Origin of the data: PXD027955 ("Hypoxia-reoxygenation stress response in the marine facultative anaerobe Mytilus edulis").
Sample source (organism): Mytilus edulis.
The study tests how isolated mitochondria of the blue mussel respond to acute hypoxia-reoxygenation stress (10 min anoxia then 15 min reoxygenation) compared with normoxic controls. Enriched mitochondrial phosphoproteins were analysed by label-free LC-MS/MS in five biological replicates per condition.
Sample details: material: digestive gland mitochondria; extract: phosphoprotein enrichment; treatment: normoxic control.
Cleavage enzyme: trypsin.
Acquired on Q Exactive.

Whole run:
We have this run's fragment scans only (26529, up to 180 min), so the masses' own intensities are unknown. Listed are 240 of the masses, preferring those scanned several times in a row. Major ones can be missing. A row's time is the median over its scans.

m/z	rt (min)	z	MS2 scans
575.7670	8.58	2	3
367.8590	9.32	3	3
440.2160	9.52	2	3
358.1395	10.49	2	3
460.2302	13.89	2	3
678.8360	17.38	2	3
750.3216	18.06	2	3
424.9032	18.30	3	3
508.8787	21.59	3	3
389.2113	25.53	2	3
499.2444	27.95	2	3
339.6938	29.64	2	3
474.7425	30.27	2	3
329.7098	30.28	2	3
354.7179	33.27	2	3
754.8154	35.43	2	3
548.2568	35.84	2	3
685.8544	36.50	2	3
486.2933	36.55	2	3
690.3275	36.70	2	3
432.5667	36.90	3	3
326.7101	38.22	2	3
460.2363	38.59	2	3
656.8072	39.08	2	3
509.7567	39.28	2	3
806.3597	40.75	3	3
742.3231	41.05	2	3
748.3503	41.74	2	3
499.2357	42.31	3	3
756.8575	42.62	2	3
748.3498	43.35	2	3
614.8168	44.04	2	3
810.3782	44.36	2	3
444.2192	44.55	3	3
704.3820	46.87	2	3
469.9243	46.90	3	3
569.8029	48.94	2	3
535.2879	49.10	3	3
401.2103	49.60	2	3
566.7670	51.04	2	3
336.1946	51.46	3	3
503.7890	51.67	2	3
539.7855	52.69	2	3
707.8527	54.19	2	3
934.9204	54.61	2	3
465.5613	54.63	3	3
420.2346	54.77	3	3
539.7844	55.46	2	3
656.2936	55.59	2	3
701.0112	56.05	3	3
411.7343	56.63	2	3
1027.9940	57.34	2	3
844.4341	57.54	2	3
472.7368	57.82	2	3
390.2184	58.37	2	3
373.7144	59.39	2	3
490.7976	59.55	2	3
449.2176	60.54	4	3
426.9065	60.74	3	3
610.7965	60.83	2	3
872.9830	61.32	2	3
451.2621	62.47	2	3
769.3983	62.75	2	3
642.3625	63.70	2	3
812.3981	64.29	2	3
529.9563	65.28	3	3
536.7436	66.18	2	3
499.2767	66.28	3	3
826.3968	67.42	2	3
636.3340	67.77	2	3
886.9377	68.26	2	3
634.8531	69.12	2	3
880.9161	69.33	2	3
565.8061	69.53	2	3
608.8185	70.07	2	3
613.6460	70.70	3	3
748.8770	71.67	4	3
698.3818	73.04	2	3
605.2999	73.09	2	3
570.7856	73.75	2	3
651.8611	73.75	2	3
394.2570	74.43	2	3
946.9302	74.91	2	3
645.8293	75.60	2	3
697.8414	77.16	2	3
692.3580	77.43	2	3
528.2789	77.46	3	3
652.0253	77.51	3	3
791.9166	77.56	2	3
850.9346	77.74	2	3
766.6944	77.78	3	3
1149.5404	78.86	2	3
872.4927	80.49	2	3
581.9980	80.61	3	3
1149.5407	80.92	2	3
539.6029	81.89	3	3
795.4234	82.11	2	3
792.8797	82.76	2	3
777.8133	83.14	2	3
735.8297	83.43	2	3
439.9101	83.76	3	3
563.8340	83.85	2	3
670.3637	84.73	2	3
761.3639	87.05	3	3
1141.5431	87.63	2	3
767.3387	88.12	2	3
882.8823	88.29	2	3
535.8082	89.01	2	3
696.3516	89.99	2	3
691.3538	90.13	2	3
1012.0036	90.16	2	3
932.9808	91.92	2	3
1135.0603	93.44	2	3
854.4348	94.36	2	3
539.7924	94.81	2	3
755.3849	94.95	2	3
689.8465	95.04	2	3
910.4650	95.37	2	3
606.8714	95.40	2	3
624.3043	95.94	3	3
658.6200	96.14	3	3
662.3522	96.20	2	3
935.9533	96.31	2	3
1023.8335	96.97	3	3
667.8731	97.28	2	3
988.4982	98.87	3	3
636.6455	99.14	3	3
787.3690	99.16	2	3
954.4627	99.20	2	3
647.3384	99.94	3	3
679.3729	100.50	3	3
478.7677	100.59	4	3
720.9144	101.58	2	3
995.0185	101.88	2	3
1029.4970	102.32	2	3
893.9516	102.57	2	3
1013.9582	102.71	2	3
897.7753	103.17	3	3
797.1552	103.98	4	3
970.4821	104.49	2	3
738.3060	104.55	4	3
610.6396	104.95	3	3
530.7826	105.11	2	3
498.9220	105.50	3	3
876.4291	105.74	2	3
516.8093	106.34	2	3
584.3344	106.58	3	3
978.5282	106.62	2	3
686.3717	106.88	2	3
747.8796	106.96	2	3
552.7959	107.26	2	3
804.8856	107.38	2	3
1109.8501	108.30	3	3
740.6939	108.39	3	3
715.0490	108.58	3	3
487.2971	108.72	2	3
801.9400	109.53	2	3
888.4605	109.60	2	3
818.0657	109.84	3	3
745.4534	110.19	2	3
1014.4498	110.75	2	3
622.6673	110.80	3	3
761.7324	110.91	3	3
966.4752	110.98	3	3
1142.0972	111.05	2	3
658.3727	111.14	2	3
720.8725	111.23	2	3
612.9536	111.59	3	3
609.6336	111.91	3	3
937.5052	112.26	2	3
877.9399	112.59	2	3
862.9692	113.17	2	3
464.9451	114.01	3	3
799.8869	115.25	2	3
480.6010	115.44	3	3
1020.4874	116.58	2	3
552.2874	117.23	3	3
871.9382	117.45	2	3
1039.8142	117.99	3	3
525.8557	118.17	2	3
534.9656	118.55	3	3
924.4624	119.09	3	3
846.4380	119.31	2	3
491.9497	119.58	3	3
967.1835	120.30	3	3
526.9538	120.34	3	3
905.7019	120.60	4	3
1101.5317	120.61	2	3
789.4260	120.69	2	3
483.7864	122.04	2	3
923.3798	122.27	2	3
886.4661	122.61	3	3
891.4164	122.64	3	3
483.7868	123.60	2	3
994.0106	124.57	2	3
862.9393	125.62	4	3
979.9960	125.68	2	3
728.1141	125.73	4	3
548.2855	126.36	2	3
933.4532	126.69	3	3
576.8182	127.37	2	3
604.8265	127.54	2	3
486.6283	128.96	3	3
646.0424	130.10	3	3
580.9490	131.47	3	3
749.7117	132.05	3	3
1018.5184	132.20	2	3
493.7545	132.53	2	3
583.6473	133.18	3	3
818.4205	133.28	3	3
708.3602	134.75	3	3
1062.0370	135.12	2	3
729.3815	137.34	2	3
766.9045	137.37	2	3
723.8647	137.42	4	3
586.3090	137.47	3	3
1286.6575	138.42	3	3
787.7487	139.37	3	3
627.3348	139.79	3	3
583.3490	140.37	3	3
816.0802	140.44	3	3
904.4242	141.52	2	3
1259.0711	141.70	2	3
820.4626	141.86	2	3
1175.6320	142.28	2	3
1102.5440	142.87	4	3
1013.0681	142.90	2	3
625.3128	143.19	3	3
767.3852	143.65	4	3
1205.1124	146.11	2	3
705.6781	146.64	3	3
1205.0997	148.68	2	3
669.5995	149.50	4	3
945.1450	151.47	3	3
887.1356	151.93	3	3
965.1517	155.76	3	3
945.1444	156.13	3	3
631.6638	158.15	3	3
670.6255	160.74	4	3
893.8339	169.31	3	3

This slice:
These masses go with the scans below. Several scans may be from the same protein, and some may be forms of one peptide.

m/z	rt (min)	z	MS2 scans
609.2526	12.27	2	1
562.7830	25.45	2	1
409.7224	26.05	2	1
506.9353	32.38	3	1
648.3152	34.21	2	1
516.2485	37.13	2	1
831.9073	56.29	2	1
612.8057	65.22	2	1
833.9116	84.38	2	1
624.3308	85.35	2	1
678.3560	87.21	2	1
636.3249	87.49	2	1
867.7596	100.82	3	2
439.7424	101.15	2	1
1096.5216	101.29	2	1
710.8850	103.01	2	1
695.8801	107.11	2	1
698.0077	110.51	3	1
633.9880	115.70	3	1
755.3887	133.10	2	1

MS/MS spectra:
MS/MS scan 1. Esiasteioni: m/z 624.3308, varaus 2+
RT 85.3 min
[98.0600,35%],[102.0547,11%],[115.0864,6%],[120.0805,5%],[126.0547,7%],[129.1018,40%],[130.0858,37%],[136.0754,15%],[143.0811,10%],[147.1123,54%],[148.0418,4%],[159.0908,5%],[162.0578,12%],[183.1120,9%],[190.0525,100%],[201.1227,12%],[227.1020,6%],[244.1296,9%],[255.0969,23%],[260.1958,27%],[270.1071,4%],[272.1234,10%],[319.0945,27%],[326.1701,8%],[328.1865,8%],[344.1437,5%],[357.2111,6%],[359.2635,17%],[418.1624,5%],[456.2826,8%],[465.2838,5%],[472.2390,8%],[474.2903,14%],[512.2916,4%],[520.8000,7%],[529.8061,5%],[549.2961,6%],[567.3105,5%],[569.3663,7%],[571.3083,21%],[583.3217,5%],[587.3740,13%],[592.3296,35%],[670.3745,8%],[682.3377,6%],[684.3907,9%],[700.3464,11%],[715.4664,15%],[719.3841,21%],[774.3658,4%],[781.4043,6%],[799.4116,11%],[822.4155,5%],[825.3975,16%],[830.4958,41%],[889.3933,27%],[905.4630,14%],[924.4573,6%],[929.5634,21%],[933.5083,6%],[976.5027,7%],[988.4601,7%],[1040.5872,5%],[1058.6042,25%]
Top candidate: [+42.0106]-M[+15.9949]EVDKLDVLK (near certain, 99%)
Ion assignments: 102.0547 immonium E, 129.1018 y1-H2O, 130.0858 y1-NH3, 147.1123 y1, 162.0578 a1, 190.0525 b1, 244.1296 internal DK, 255.0969 b2-CH4SO, 260.1958 y2, 319.0945 b2, 328.1865 internal LDV, 344.1437 internal EVD, 357.2111 internal DKL, 359.2635 y3, 418.1624 b3, 456.2826 y4-H2O, 465.2838 y8++, 472.2390 internal EVDK, 474.2903 y4, 520.8000 y9-H2O++, 529.8061 y9++, 569.3663 y5-H2O, 587.3740 y5, 592.3296 precursor-CH4SO++, 715.4664 y6, 774.3658 b6, 825.3975 b7-CH4SO, 830.4958 y7, 889.3933 b7, 924.4573 b8-CH4SO, 929.5634 y8, 988.4601 b8, 1040.5872 y9-H2O, 1058.6042 y9

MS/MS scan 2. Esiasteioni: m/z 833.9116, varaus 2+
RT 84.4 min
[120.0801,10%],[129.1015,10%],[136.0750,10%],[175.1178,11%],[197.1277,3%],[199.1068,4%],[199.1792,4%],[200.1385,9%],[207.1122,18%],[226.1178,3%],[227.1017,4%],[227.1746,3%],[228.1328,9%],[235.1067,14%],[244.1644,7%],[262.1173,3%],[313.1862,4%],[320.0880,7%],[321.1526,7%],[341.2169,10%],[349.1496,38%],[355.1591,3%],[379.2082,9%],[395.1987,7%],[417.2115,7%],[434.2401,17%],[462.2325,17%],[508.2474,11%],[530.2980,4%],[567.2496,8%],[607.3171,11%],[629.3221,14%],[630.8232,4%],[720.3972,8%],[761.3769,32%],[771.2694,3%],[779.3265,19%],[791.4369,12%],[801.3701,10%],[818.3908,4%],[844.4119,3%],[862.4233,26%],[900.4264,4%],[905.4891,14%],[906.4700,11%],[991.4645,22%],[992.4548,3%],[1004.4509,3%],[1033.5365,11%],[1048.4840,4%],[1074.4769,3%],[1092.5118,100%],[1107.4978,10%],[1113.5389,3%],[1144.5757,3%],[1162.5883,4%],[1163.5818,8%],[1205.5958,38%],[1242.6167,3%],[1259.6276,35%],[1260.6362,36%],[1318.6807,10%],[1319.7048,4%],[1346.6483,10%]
Top candidate: SFNLITETPTETASR (very likely, 90%)
Ion assignments: 120.0801 immonium F, 175.1178 y1, 199.1068 internal TP, 199.1792 internal LI-CO, 200.1385 internal NL-CO, 207.1122 a2, 227.1746 internal LI, 228.1328 internal NL, 235.1067 b2, 262.1173 internal FN, 321.1526 a3, 341.2169 internal NLI, 349.1496 b3, 417.2115 y4-NH3, 434.2401 a4, 462.2325 b4, 761.3769 y7, 844.4119 y8-H2O, 862.4233 y8, 991.4645 y9, 1092.5118 y10, 1205.5958 y11, 1318.6807 y12
Likely co-fragmented peptide: GDM[+15.9949]SPEQNALVEGFR/2 at m/z 833.38, with 320.0880 b3, 379.2082 y3, 508.2474 y4, 607.3171 y5, 720.3972 y6, 791.4369 y7, 1033.5365 y9, 1162.5883 y10, 1259.6276 y11

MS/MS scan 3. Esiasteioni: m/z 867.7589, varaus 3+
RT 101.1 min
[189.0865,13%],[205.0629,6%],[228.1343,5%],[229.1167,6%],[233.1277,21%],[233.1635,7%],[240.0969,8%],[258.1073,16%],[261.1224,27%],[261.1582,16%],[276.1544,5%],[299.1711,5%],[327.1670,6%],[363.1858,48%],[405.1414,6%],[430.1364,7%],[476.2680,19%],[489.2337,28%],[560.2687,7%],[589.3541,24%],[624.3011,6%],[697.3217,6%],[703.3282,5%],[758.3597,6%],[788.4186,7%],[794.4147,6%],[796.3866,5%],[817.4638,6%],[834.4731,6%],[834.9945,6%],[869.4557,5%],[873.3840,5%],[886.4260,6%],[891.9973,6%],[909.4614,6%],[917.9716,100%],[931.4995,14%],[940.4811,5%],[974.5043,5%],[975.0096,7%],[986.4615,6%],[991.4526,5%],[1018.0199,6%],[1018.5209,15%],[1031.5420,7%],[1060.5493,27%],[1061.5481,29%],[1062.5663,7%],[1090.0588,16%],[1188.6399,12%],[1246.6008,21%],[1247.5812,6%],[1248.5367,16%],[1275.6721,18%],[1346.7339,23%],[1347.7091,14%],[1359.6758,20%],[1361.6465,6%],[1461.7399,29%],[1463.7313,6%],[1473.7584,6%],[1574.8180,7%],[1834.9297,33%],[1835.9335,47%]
Top candidate: TSSM[+15.9949]GSSIPYIDASKENLDIISEK (near certain, 99%)
Ion assignments: 189.0865 b2, 205.0629 internal M[+15.9949]G, 228.1343 internal NL, 229.1167 internal ID, 233.1277 internal PY-CO, 258.1073 b3-H2O, 261.1224 internal PY, 276.1544 y2, 363.1858 y3, 405.1414 b4-H2O, 476.2680 y4, 489.2337 internal PYID, 560.2687 internal PYIDA, 589.3541 y5, 703.3282 b8-CH4SO, 817.4638 y7, 869.4557 y15++, 909.4614 y16-NH3++, 917.9716 y16++, 931.4995 y8, 974.5043 y17++, 975.0096 y17++ isotope, 1018.0199 y18++, 1018.5209 y18++ isotope, 1060.5493 y9, 1061.5481 y19++, 1090.0588 y20++, 1188.6399 y10, 1275.6721 y11, 1461.7399 y13, 1574.8180 y14, 1834.9297 y16, 1835.9335 y16 isotope

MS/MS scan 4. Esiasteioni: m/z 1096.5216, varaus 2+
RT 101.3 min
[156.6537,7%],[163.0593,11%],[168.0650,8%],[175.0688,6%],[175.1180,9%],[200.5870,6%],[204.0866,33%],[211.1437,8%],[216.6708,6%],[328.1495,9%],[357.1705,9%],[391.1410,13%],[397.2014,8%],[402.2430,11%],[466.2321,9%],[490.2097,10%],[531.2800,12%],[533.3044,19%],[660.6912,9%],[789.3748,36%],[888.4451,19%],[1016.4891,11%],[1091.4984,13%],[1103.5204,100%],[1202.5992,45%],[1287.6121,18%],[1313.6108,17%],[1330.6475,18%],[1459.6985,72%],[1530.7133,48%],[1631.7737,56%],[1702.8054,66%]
Top candidate: SSTDVATAEQVSQVEEELNR (near certain, 99%)
Ion assignments: 175.0688 b2, 175.1180 y1, 357.1705 internal EQV, 391.1410 b4, 402.2430 y3, 490.2097 b5, 531.2800 y4, 789.3748 y6, 888.4451 y7, 1016.4891 y8, 1103.5204 y9, 1202.5992 y10, 1313.6108 y11-NH3, 1330.6475 y11, 1459.6985 y12, 1530.7133 y13, 1631.7737 y14, 1702.8054 y15

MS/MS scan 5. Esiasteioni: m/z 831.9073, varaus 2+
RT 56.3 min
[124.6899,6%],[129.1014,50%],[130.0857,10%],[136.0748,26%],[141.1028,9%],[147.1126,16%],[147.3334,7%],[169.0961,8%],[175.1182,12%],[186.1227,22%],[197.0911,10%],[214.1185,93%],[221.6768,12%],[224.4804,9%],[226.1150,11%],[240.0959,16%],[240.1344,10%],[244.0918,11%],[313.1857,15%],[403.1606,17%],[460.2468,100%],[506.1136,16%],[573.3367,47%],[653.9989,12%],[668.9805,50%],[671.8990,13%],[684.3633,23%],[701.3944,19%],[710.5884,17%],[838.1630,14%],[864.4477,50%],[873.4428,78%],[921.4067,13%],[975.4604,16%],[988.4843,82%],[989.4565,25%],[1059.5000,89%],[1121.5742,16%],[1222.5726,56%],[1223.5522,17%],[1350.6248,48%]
Top candidate: VNVNDEQYQIGQQK (near certain, 99%)
Ion assignments: 129.1014 y1-H2O, 130.0857 y1-NH3, 136.0748 immonium Y, 147.1126 y1, 186.1227 a2, 197.0911 b2-NH3, 214.1185 b2, 313.1857 b3, 460.2468 y4, 573.3367 y5, 684.3633 y6-NH3, 701.3944 y6, 864.4477 y7, 1121.5742 y9, 1350.6248 y11

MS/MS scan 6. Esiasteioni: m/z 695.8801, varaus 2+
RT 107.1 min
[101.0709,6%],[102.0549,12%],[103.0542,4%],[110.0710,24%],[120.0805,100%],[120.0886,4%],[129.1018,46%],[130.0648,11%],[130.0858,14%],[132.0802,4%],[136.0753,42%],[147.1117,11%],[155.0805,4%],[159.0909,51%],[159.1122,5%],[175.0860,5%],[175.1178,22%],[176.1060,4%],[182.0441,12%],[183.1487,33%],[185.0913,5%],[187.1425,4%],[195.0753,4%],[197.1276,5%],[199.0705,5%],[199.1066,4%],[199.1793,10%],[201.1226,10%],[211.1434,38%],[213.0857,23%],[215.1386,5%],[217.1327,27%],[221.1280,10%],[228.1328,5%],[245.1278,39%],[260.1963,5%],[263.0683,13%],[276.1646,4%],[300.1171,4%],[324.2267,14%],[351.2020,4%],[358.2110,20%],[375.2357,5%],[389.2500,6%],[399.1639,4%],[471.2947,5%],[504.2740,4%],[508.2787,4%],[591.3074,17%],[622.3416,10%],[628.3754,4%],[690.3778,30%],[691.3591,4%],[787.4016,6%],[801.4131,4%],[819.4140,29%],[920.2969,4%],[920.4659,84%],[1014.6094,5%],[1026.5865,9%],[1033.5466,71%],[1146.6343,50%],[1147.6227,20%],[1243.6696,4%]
Top candidate: FPLLTEVSEVTR (near certain, 99%)
Ion assignments: 102.0549 immonium E, 120.0805 immonium F, 175.1178 y1, 183.1487 internal PL-CO, 187.1425 internal LT-CO, 197.1276 internal LT-H2O, 201.1226 internal VT, 211.1434 internal PL, 215.1386 internal LT, 217.1327 a2, 245.1278 b2, 276.1646 y2, 324.2267 internal PLL, 358.2110 b3, 375.2357 y3, 471.2947 b4, 504.2740 y4, 508.2787 y9-H2O++, 591.3074 y5, 622.3416 y11++, 690.3778 y6, 801.4131 y7-H2O, 819.4140 y7, 920.4659 y8, 1033.5466 y9, 1146.6343 y10, 1243.6696 y11

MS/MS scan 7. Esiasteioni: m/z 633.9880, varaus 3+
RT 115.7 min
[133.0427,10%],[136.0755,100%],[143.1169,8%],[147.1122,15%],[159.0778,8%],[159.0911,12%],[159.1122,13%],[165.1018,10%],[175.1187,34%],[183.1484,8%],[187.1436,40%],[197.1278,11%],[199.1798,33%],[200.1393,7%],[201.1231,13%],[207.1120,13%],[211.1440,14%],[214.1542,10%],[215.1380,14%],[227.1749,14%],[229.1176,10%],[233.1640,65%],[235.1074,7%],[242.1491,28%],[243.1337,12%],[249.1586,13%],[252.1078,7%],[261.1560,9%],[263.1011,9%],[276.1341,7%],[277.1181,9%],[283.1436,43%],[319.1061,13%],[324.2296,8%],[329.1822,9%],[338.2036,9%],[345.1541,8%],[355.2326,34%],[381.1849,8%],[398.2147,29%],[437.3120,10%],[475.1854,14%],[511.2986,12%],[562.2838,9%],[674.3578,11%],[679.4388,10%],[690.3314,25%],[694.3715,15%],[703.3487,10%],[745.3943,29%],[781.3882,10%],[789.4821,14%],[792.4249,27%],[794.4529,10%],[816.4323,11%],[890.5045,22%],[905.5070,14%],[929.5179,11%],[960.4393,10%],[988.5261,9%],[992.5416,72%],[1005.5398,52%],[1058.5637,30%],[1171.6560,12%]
Top candidate: FYTGC[+57.0215]VIEALAYLHNK selected as M+1 (near certain, 99%)
Ion assignments: 133.0427 immonium C(cam), 136.0755 immonium Y, 147.1122 y1, 261.1560 y2, 283.1436 a2, 319.1061 internal TGC[+57.0215], 381.1849 y3-NH3, 398.2147 y3, 511.2986 y4, 674.3578 y5, 745.3943 y6, 929.5179 y8, 1058.5637 y9, 1171.6560 y10

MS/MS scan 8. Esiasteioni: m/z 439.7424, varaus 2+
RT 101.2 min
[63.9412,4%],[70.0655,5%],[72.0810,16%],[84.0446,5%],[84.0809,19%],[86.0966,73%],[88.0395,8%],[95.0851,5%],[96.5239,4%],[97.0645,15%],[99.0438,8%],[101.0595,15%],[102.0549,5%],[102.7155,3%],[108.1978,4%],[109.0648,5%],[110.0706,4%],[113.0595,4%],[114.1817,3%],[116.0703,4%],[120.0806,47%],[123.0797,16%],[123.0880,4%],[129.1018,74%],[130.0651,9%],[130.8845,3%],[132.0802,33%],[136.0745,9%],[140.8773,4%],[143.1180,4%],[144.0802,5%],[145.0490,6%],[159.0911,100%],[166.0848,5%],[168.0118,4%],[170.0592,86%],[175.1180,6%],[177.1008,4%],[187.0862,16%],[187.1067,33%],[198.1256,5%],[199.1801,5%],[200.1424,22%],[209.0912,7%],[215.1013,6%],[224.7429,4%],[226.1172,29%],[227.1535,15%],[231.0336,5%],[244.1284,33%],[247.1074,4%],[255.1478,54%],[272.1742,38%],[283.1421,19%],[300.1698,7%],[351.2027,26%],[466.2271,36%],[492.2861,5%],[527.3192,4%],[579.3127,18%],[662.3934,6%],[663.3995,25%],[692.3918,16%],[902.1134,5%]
Top candidate: WLIDKGF (near certain, 99%)
Ion assignments: 84.0809 immonium K-NH3, 86.0966 immonium L/I, 88.0395 immonium D, 120.0806 immonium F, 159.0911 immonium W, 166.0848 y1, 272.1742 a2, 300.1698 b2, 351.2027 y3, 466.2271 y4, 579.3127 y5, 692.3918 y6

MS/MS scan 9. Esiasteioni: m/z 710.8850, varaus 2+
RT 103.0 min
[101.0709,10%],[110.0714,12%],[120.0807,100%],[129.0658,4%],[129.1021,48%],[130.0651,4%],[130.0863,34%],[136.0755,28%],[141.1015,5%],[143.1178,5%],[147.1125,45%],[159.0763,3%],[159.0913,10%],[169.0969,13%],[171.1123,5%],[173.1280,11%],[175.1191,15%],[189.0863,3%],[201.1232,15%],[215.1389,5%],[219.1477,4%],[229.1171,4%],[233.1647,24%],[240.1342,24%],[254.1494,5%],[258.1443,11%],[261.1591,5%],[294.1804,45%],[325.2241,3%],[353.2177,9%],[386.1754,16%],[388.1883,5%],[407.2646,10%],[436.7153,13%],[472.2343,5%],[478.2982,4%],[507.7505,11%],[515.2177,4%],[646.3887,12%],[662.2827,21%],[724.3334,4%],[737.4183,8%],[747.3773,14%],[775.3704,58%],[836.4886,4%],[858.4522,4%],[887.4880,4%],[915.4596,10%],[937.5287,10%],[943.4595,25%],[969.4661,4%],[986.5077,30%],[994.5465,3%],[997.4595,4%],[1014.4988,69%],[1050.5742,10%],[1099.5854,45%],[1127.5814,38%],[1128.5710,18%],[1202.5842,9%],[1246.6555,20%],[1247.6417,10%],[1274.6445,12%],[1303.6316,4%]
Top candidate: RNDEFLPAALFK (near certain, 99%)
Ion assignments: 120.0807 immonium F, 129.1021 y1-H2O, 130.0863 y1-NH3, 141.1015 internal PA-CO, 147.1125 y1, 169.0969 internal PA, 233.1647 internal FL-CO, 240.1342 internal PAA, 261.1591 internal FL, 294.1804 y2, 353.2177 internal LPAA, 386.1754 b3, 388.1883 b6++, 407.2646 y3, 436.7153 b7++, 472.2343 b8++, 478.2982 y4, 507.7505 b9++, 515.2177 b4, 646.3887 y6, 662.2827 b5, 747.3773 a6, 775.3704 b6, 915.4596 a8, 943.4595 b8, 986.5077 a9, 997.4595 b9-NH3, 1014.4988 b9, 1099.5854 a10, 1127.5814 b10, 1246.6555 y11-H2O, 1247.6417 y11-NH3, 1274.6445 b11

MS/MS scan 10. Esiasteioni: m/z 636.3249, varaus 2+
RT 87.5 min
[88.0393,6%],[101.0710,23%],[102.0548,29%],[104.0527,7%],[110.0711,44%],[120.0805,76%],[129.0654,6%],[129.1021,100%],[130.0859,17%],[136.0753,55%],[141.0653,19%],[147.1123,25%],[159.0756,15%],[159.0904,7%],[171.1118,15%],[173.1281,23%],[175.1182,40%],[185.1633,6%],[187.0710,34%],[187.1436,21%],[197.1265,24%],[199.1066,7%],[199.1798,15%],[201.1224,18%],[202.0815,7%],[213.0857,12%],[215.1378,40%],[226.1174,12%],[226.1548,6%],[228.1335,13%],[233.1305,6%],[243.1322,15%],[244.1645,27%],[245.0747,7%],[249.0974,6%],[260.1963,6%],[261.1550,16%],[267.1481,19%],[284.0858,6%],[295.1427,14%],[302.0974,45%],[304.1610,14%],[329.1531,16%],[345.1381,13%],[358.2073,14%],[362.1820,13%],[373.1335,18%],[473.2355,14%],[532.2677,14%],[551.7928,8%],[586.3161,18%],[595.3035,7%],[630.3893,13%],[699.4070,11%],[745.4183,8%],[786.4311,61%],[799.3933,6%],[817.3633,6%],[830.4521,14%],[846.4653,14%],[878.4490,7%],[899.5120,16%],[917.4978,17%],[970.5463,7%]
Top candidate: GEDAISLLDNPK (near certain, 99%)
Ion assignments: 88.0393 immonium D, 102.0548 immonium E, 129.1021 y1-H2O, 130.0859 y1-NH3, 147.1123 y1, 159.0756 a2, 187.0710 b2, 226.1548 y2-H2O, 244.1645 y2, 284.0858 b3-H2O, 302.0974 b3, 345.1381 a4, 358.2073 y3, 373.1335 b4, 473.2355 y4, 586.3161 y5, 699.4070 y6, 786.4311 y7, 899.5120 y8, 970.5463 y9

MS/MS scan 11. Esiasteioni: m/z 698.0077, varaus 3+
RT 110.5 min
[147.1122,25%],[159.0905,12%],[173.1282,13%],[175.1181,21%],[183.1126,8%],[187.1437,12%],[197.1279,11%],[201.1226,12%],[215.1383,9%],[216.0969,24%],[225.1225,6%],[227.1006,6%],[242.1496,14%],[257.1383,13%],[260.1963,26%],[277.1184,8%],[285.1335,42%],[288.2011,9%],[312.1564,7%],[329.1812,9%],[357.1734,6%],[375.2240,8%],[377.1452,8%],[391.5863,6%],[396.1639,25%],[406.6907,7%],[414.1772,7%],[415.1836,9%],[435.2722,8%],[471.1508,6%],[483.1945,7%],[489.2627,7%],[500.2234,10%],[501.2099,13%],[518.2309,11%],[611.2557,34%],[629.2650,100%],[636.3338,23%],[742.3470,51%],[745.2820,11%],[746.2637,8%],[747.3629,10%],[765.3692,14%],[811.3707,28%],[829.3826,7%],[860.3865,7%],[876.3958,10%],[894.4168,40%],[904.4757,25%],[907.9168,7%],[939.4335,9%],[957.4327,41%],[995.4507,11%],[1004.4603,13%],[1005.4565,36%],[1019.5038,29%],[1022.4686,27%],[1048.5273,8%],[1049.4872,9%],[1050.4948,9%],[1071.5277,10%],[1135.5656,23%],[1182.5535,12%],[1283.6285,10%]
Top candidate: HFESQISQIQEEFNDIK (near certain, 99%)
Ion assignments: 147.1122 y1, 173.1282 internal IS-CO, 183.1126 internal IS-H2O, 201.1226 internal IS, 216.0969 internal SQ, 242.1496 internal QI, 257.1383 a2, 260.1963 y2, 277.1184 internal FE, 285.1335 b2, 329.1812 internal SQI, 375.2240 y3, 377.1452 internal FND, 396.1639 b3-H2O, 414.1772 b3, 483.1945 b4-H2O, 489.2627 y4, 501.2099 b4, 611.2557 b5-H2O, 629.2650 b5, 636.3338 y5, 742.3470 b6, 747.3629 y6-H2O, 765.3692 y6, 811.3707 b7-H2O, 829.3826 b7, 876.3958 y7-H2O, 894.4168 y7, 907.9168 b15-H2O++, 939.4335 b8-H2O, 957.4327 b8, 1004.4603 y8-H2O, 1005.4565 y8-NH3, 1022.4686 y8, 1135.5656 y9

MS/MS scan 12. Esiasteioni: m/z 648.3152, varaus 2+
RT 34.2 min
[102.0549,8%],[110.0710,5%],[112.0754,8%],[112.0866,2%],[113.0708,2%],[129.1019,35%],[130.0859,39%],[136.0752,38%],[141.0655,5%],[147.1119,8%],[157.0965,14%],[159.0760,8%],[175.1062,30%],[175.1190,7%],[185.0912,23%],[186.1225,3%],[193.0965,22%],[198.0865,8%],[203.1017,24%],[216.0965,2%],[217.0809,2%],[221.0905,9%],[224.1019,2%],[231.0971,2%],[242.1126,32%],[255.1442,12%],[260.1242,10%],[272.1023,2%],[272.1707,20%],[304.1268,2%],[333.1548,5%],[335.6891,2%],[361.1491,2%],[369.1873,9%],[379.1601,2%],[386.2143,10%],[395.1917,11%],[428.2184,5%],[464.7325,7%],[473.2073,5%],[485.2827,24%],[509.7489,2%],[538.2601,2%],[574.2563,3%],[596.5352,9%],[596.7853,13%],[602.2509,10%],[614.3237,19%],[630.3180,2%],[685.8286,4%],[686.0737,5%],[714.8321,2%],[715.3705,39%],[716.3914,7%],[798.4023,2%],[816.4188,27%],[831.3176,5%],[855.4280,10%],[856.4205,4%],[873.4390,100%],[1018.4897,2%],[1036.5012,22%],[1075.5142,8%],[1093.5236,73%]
Top candidate: TTGYGTTEVNPR (near certain, 99%)
Ion assignments: 102.0549 immonium E, 112.0866 immonium R-NH3, 136.0752 immonium Y, 141.0655 internal TG-H2O, 159.0760 internal TG, 175.1062 a2, 175.1190 y1, 185.0912 b2-H2O, 193.0965 internal GY-CO, 203.1017 b2, 221.0905 internal GY, 231.0971 internal TE, 242.1126 b3-H2O, 255.1442 y2-NH3, 260.1242 b3, 272.1707 y2, 369.1873 y3-NH3, 379.1601 internal TGYG, 386.2143 y3, 428.2184 y8-H2O++, 485.2827 y4, 509.7489 y9-H2O++, 538.2601 y10-H2O++, 614.3237 y5, 715.3705 y6, 798.4023 y7-H2O, 816.4188 y7, 855.4280 y8-H2O, 856.4205 y8-NH3, 873.4390 y8, 1018.4897 y9-H2O, 1036.5012 y9, 1075.5142 y10-H2O, 1093.5236 y10

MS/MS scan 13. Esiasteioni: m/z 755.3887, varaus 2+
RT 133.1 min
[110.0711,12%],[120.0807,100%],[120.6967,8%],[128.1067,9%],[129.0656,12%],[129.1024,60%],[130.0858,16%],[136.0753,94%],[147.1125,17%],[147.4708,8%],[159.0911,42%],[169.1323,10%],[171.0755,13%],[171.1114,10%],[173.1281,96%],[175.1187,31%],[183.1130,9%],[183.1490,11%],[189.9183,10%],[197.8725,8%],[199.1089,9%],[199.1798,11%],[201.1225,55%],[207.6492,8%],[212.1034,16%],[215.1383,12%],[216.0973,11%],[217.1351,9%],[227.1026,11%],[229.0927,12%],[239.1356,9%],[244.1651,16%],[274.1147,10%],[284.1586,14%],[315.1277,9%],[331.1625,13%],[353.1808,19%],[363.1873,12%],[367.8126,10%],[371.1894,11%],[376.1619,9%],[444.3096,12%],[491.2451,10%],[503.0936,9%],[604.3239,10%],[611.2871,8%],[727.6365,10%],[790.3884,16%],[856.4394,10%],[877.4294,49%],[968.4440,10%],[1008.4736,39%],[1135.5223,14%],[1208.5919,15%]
Top candidate: SLTSLMSWLQSEK (very likely, 90%)
Ion assignments: 129.1024 y1-H2O, 130.0858 y1-NH3, 147.1125 y1, 159.0911 immonium W, 173.1281 a2, 183.1130 b2-H2O, 201.1225 b2, 284.1586 b3-H2O, 363.1873 y3, 371.1894 b4-H2O, 491.2451 y4, 604.3239 y5, 877.4294 y7, 1008.4736 y8, 1208.5919 y10

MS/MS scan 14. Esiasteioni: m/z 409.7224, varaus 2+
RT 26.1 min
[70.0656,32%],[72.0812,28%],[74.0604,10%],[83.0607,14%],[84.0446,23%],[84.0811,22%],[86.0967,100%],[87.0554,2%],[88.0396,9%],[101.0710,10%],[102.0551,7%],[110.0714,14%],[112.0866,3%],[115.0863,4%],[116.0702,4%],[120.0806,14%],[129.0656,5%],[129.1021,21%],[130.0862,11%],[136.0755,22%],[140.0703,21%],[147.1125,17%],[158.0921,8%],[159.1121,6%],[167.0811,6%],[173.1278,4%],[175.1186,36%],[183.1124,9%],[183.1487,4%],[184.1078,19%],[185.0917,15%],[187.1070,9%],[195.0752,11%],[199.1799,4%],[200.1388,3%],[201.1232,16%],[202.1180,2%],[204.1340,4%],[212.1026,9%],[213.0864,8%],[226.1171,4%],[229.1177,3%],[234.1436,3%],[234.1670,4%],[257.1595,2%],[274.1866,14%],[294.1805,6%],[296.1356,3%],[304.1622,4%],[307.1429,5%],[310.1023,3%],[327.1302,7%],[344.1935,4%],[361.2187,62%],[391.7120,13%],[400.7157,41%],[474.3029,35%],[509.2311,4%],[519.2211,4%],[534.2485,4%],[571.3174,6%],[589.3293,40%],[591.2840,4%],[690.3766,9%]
Top candidate: QTDLSVR (near certain, 99%)
Ion assignments: 72.0812 immonium V, 74.0604 immonium T, 84.0446 immonium Q-NH3, 86.0967 immonium L/I, 88.0396 immonium D, 101.0710 a1, 112.0866 immonium R-NH3, 158.0921 y1-NH3, 159.1121 internal SV-CO, 173.1278 internal LS-CO, 175.1186 y1, 183.1124 internal LS-H2O, 187.1070 internal SV, 201.1232 internal LS, 202.1180 a2, 212.1026 b2-H2O, 213.0864 b2-NH3, 229.1177 internal DL, 257.1595 y2-NH3, 274.1866 y2, 327.1302 b3-H2O, 344.1935 y3-NH3, 361.2187 y3, 400.7157 precursor-H2O++, 474.3029 y4, 571.3174 y5-H2O, 589.3293 y5, 690.3766 y6

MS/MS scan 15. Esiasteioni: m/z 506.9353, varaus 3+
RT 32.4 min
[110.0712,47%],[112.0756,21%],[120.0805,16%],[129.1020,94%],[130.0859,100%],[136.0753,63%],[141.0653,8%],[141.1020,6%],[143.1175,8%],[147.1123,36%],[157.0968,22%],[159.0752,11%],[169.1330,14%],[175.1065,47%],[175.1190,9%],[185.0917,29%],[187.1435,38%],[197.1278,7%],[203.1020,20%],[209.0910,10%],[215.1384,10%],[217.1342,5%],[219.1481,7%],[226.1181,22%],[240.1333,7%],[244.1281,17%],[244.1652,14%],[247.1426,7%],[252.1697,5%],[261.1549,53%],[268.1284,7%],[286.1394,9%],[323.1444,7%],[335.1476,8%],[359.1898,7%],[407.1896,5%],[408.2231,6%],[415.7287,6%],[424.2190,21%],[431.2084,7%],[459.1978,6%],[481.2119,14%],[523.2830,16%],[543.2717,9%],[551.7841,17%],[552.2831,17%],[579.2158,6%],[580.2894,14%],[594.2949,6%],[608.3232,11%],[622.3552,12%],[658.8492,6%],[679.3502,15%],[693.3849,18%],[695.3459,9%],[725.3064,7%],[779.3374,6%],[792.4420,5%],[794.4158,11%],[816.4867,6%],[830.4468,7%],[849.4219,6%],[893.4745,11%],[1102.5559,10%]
Top candidate: KDTGTGQIVLEDGGK selected as M+1 (long shot, 35%)
Ion assignments: 129.1020 y1-H2O, 130.0859 y1-NH3, 147.1123 y1, 226.1181 b2-H2O, 244.1281 b2, 261.1549 y3, 359.1898 y7++, 415.7287 y8++, 695.3459 y14++, 830.4468 y8

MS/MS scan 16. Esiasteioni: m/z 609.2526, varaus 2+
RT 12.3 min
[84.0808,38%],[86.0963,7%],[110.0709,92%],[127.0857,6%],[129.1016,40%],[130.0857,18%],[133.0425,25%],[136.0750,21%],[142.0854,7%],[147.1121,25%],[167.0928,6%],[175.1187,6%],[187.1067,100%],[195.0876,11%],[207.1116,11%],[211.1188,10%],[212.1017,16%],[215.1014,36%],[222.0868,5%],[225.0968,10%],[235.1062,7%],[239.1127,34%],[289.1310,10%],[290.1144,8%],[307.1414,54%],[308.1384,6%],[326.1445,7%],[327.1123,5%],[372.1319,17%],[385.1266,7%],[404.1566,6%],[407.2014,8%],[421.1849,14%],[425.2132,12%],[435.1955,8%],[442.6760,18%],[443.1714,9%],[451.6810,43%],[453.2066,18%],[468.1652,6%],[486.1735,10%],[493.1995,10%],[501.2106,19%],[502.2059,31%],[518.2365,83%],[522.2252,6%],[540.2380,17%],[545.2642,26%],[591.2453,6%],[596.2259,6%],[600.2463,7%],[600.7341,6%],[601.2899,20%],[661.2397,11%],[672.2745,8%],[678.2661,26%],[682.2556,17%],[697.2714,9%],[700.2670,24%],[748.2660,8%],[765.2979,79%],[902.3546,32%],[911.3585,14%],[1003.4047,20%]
Top candidate: DVTHSC[+57.0215]PNC[+57.0215]K (near certain, 99%)
Ion assignments: 84.0808 immonium K-NH3, 110.0709 immonium H, 129.1016 y1-H2O, 130.0857 y1-NH3, 133.0425 immonium C(cam), 147.1121 y1, 187.1067 a2, 211.1188 internal TH-CO, 212.1017 internal PN, 215.1014 b2, 225.0968 internal HS, 239.1127 internal TH, 289.1310 y2-H2O, 290.1144 y2-NH3, 307.1414 y2, 326.1445 internal THS, 372.1319 internal C[+57.0215]PN, 385.1266 internal HSC[+57.0215], 404.1566 y3-NH3, 421.1849 y3, 425.2132 a4, 435.1955 b4-H2O, 442.6760 y7-H2O++, 443.1714 y7-NH3++, 451.6810 y7++, 453.2066 b4, 486.1735 internal THSC[+57.0215], 493.1995 y8-H2O++, 501.2106 y4-NH3, 502.2059 y8++, 518.2365 y4, 522.2252 b5-H2O, 540.2380 b5, 600.2463 precursor-H2O++, 600.7341 precursor-NH3++, 661.2397 y5-NH3, 672.2745 a6, 678.2661 y5, 682.2556 b6-H2O, 700.2670 b6, 748.2660 y6-NH3, 765.2979 y6, 902.3546 y7, 911.3585 b8, 1003.4047 y8

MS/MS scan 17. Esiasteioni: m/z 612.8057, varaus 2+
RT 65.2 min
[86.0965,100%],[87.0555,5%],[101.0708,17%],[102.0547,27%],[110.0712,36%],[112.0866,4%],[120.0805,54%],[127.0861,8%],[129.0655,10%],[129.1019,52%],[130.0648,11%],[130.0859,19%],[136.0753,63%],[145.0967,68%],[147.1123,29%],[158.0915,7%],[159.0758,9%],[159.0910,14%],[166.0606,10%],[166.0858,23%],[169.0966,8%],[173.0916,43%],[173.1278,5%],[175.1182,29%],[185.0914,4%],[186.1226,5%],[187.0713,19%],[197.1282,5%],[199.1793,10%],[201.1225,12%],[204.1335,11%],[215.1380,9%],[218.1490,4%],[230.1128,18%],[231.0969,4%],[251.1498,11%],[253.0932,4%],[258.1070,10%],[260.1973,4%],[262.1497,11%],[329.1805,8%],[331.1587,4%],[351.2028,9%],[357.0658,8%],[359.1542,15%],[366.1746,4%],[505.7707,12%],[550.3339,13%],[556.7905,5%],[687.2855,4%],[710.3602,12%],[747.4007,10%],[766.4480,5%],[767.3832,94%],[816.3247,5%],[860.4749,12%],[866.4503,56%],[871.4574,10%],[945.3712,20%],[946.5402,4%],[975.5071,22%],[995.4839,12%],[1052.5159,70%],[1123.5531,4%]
Top candidate: TAGEVGC[+57.0215]YLVR (near certain, 99%)
Ion assignments: 86.0965 immonium L/I, 101.0708 internal AG-CO, 102.0547 immonium E, 112.0866 immonium R-NH3, 129.0655 internal AG, 136.0753 immonium Y, 145.0967 a2, 158.0915 y1-NH3, 159.0758 internal GE-CO, 173.0916 b2, 175.1182 y1, 187.0713 internal GE, 230.1128 b3, 258.1070 internal AGE, 331.1587 a4, 359.1542 b4, 550.3339 y4, 710.3602 y5, 767.3832 y6, 866.4503 y7, 1052.5159 y9, 1123.5531 y10

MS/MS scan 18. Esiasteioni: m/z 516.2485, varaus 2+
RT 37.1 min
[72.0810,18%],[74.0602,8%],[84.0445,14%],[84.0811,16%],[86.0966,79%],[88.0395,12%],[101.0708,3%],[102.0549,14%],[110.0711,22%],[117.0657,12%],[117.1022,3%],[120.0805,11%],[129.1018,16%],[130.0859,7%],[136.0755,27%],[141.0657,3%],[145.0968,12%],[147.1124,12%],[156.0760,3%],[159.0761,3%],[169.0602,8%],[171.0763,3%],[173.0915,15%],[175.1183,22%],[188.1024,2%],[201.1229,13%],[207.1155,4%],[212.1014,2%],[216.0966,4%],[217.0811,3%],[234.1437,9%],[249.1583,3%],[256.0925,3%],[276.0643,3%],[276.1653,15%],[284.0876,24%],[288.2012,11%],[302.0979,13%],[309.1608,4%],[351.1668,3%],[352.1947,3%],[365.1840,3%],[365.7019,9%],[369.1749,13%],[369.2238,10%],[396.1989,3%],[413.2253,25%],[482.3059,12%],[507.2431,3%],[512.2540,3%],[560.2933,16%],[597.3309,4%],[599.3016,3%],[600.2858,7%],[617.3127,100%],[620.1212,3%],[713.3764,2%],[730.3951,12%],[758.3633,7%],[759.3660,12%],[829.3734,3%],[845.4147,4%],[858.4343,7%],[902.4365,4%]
Top candidate: EGDIGFHTR (near certain, 99%)
Ion assignments: 74.0602 immonium T, 84.0445 immonium E-H2O, 86.0966 immonium L/I, 88.0395 immonium D, 102.0549 a1, 110.0711 immonium H, 120.0805 immonium F, 159.0761 a2, 169.0602 b2-H2O, 175.1183 y1, 276.1653 y2, 284.0876 b3-H2O, 302.0979 b3, 309.1608 y5++, 365.7019 y6++, 396.1989 y3-NH3, 413.2253 y3, 507.2431 precursor-H2O++, 560.2933 y4, 599.3016 y5-H2O, 600.2858 y5-NH3, 617.3127 y5, 713.3764 y6-NH3, 730.3951 y6, 845.4147 y7, 902.4365 y8

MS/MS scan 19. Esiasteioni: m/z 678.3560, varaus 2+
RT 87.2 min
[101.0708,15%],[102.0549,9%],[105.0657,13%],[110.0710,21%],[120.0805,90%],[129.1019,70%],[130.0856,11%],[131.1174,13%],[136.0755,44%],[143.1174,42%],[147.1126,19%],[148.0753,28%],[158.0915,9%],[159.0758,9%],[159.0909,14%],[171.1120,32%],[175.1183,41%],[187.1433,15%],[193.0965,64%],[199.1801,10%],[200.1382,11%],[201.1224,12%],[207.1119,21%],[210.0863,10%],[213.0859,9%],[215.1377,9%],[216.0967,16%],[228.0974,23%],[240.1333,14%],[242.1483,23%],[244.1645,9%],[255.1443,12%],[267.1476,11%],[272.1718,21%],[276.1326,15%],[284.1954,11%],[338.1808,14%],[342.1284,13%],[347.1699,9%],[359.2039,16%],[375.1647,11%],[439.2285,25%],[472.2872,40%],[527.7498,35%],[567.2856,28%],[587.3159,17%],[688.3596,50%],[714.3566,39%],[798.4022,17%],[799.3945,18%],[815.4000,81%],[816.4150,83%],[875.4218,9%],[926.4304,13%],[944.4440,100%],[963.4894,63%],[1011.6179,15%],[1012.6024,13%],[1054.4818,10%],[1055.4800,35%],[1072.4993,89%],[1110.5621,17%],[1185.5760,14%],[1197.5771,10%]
Top candidate: GLIQETFQTYR (very likely, 90%)
Ion assignments: 101.0708 immonium Q, 102.0549 immonium E, 120.0805 immonium F, 136.0755 immonium Y, 143.1174 a2, 158.0915 y1-NH3, 171.1120 b2, 175.1183 y1, 242.1483 internal IQ, 276.1326 internal FQ, 284.1954 b3, 338.1808 y2, 439.2285 y3, 527.7498 y8-H2O++, 567.2856 y4, 714.3566 y5, 815.4000 y6, 926.4304 y7-H2O, 944.4440 y7, 1054.4818 y8-H2O, 1055.4800 y8-NH3, 1072.4993 y8, 1185.5760 y9

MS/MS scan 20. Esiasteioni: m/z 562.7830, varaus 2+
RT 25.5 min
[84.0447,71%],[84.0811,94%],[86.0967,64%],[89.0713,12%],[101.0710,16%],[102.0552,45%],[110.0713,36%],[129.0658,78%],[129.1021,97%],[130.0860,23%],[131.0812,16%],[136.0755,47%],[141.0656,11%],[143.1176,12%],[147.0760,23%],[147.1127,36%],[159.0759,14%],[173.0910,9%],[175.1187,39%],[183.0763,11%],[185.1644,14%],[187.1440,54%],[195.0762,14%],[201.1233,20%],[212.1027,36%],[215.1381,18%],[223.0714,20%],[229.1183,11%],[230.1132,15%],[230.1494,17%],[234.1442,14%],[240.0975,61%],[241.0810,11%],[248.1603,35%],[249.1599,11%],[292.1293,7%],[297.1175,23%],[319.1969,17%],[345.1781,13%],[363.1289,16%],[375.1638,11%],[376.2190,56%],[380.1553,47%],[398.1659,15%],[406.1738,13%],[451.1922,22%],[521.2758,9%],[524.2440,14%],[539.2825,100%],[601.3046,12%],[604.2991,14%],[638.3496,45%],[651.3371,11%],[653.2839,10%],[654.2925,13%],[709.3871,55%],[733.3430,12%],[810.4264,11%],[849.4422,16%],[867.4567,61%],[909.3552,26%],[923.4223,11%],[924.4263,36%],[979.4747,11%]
Top candidate: EQGTAVYGATK (near certain, 99%)
Ion assignments: 84.0447 immonium E-H2O, 84.0811 immonium K-NH3, 101.0710 immonium Q, 102.0552 a1, 129.1021 y1-H2O, 130.0860 y1-NH3, 136.0755 immonium Y, 147.1127 y1, 230.1132 a2, 230.1494 y2-H2O, 240.0975 b2-H2O, 241.0810 b2-NH3, 248.1603 y2, 292.1293 internal YGA, 297.1175 b3-H2O, 319.1969 y3, 376.2190 y4, 398.1659 b4-H2O, 521.2758 y5-H2O, 539.2825 y5, 638.3496 y6, 709.3871 y7, 849.4422 y9-H2O, 867.4567 y9

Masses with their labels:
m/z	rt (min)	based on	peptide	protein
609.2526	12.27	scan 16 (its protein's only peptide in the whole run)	DVTHSC[+57.0215]PNC[+57.0215]K	LITAF (A0A8S3RHZ7) (rests on one peptide)
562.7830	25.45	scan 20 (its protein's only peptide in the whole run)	EQGTAVYGATK	CTSF (A0A8S3VIK0) (rests on one peptide)
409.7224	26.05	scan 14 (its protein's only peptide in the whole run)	QTDLSVR	CERS5_6 (A0A8S3R086) (rests on one peptide)
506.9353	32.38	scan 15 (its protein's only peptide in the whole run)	KDTGTGQIVLEDGGK selected as M+1 (only a guess)	protein-tyrosine-phosphatase (A0A8S3SAQ4), if the peptide is right (rests on one peptide)
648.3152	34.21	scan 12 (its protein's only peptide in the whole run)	TTGYGTTEVNPR	SLC15A3_4 (A0A8S3URV3) (rests on one peptide)
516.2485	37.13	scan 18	EGDIGFHTR	COIII
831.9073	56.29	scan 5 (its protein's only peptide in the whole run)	VNVNDEQYQIGQQK	NCK2 (A0A8S3T3G9) (rests on one peptide)
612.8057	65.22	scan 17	TAGEVGC[+57.0215]YLVR	RASA1 (A0A8S3UQZ3)
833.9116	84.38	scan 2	SFNLITETPTETASR	RASA1 (A0A8S3UQZ3)
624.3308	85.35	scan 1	[+42.0106]-M[+15.9949]EVDKLDVLK	Uncharacterized protein (A0A8S3QBP9)
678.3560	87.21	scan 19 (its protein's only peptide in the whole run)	GLIQETFQTYR	Brain tumor protein (A0A8S3RGT3) (rests on one peptide)
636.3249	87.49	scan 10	GEDAISLLDNPK	CDK5 regulatory subunit-associated protein 3 (A0A8S3QWQ3)
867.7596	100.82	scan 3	TSSM[+15.9949]GSSIPYIDASKENLDIISEK	Uncharacterized protein (A0A8S3VHP3)
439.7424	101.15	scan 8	WLIDKGF	Large ribosomal subunit protein mL49 (A0A8S3UYR2)
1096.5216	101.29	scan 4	SSTDVATAEQVSQVEEELNR	peptidylprolyl isomerase (A0A8S3TYQ9)
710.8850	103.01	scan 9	RNDEFLPAALFK	TMBIM6 (A0A8S3TB11)
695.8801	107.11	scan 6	FPLLTEVSEVTR	Large ribosomal subunit protein mL49 (A0A8S3UYR2)
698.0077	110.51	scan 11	HFESQISQIQEEFNDIK	peptidylprolyl isomerase (A0A8S3TYQ9)
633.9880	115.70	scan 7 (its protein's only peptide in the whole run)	FYTGC[+57.0215]VIEALAYLHNK selected as M+1	cGMP-dependent protein kinase (A0A8S3QXK2) (rests on one peptide)
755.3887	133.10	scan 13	SLTSLMSWLQSEK	PXMP4 (A0A8S3UGY7)

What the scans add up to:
- Scans 2 and 17: 2 peptides of RASA1 (MEDL_58062, A0A8S3UQZ3). These scans cover residues 76-86 and 773-787 of its 879 residues.
- Scans 4 and 11: 2 peptides of peptidylprolyl isomerase (MEDL_49013, A0A8S3TYQ9). These scans cover residues 690-706 and 757-776 of its 1250 residues.
- Scans 6 and 8: 2 peptides of Large ribosomal subunit protein mL49 (MEDL_61967, A0A8S3UYR2). These scans cover residues 155-166 and 181-187 of its 187 residues.